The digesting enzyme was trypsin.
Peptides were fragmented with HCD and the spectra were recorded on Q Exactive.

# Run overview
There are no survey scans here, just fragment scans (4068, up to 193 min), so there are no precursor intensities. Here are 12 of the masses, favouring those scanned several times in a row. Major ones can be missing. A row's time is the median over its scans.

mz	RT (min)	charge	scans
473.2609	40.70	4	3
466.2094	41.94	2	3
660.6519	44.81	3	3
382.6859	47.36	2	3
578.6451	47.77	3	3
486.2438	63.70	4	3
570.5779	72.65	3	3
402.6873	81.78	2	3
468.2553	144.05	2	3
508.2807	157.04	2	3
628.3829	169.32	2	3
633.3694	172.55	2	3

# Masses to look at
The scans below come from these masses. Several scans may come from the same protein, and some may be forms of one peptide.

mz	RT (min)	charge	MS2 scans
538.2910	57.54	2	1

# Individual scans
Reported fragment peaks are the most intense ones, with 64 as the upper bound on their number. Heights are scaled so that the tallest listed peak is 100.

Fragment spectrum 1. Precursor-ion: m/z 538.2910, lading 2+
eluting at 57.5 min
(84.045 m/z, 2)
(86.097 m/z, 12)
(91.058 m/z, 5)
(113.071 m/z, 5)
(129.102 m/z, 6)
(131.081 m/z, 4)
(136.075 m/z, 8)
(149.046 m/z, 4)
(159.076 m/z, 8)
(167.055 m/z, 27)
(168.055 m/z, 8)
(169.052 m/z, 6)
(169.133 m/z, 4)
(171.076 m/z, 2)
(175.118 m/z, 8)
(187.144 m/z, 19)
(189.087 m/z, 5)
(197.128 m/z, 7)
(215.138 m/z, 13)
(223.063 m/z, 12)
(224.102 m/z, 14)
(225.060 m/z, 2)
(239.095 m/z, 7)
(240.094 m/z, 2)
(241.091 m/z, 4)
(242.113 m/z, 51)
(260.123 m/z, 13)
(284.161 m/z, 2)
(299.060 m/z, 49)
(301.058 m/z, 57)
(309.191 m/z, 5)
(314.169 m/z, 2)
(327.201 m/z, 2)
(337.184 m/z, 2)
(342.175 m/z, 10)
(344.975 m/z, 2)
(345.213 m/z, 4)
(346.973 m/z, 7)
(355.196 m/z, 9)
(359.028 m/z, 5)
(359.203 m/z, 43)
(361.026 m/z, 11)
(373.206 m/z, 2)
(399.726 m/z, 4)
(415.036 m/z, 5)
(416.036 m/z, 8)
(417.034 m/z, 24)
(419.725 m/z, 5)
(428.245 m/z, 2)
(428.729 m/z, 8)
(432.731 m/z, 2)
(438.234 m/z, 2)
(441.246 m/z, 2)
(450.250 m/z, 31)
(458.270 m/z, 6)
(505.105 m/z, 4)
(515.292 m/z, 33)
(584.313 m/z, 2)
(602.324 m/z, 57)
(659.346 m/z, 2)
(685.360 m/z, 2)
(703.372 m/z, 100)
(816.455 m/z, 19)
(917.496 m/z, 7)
Potential peptides:
1) TSALTQGLER - very high
Fragment assignments: 84.045 (Imm-E-H2O); 86.097 (Imm-L/I); 171.076 (b2-H2O); 175.118 (y1); 189.087 (b2); 242.113 (b3-H2O); 260.123 (b3); 345.213 (a4); 355.196 (b4-H2O); 373.206 (b4); 399.726 (y7-H2O(2+)); 685.360 (y6-H2O); 703.372 (y6); 816.455 (y7)

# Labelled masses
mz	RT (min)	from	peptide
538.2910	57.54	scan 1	TSALTQGLER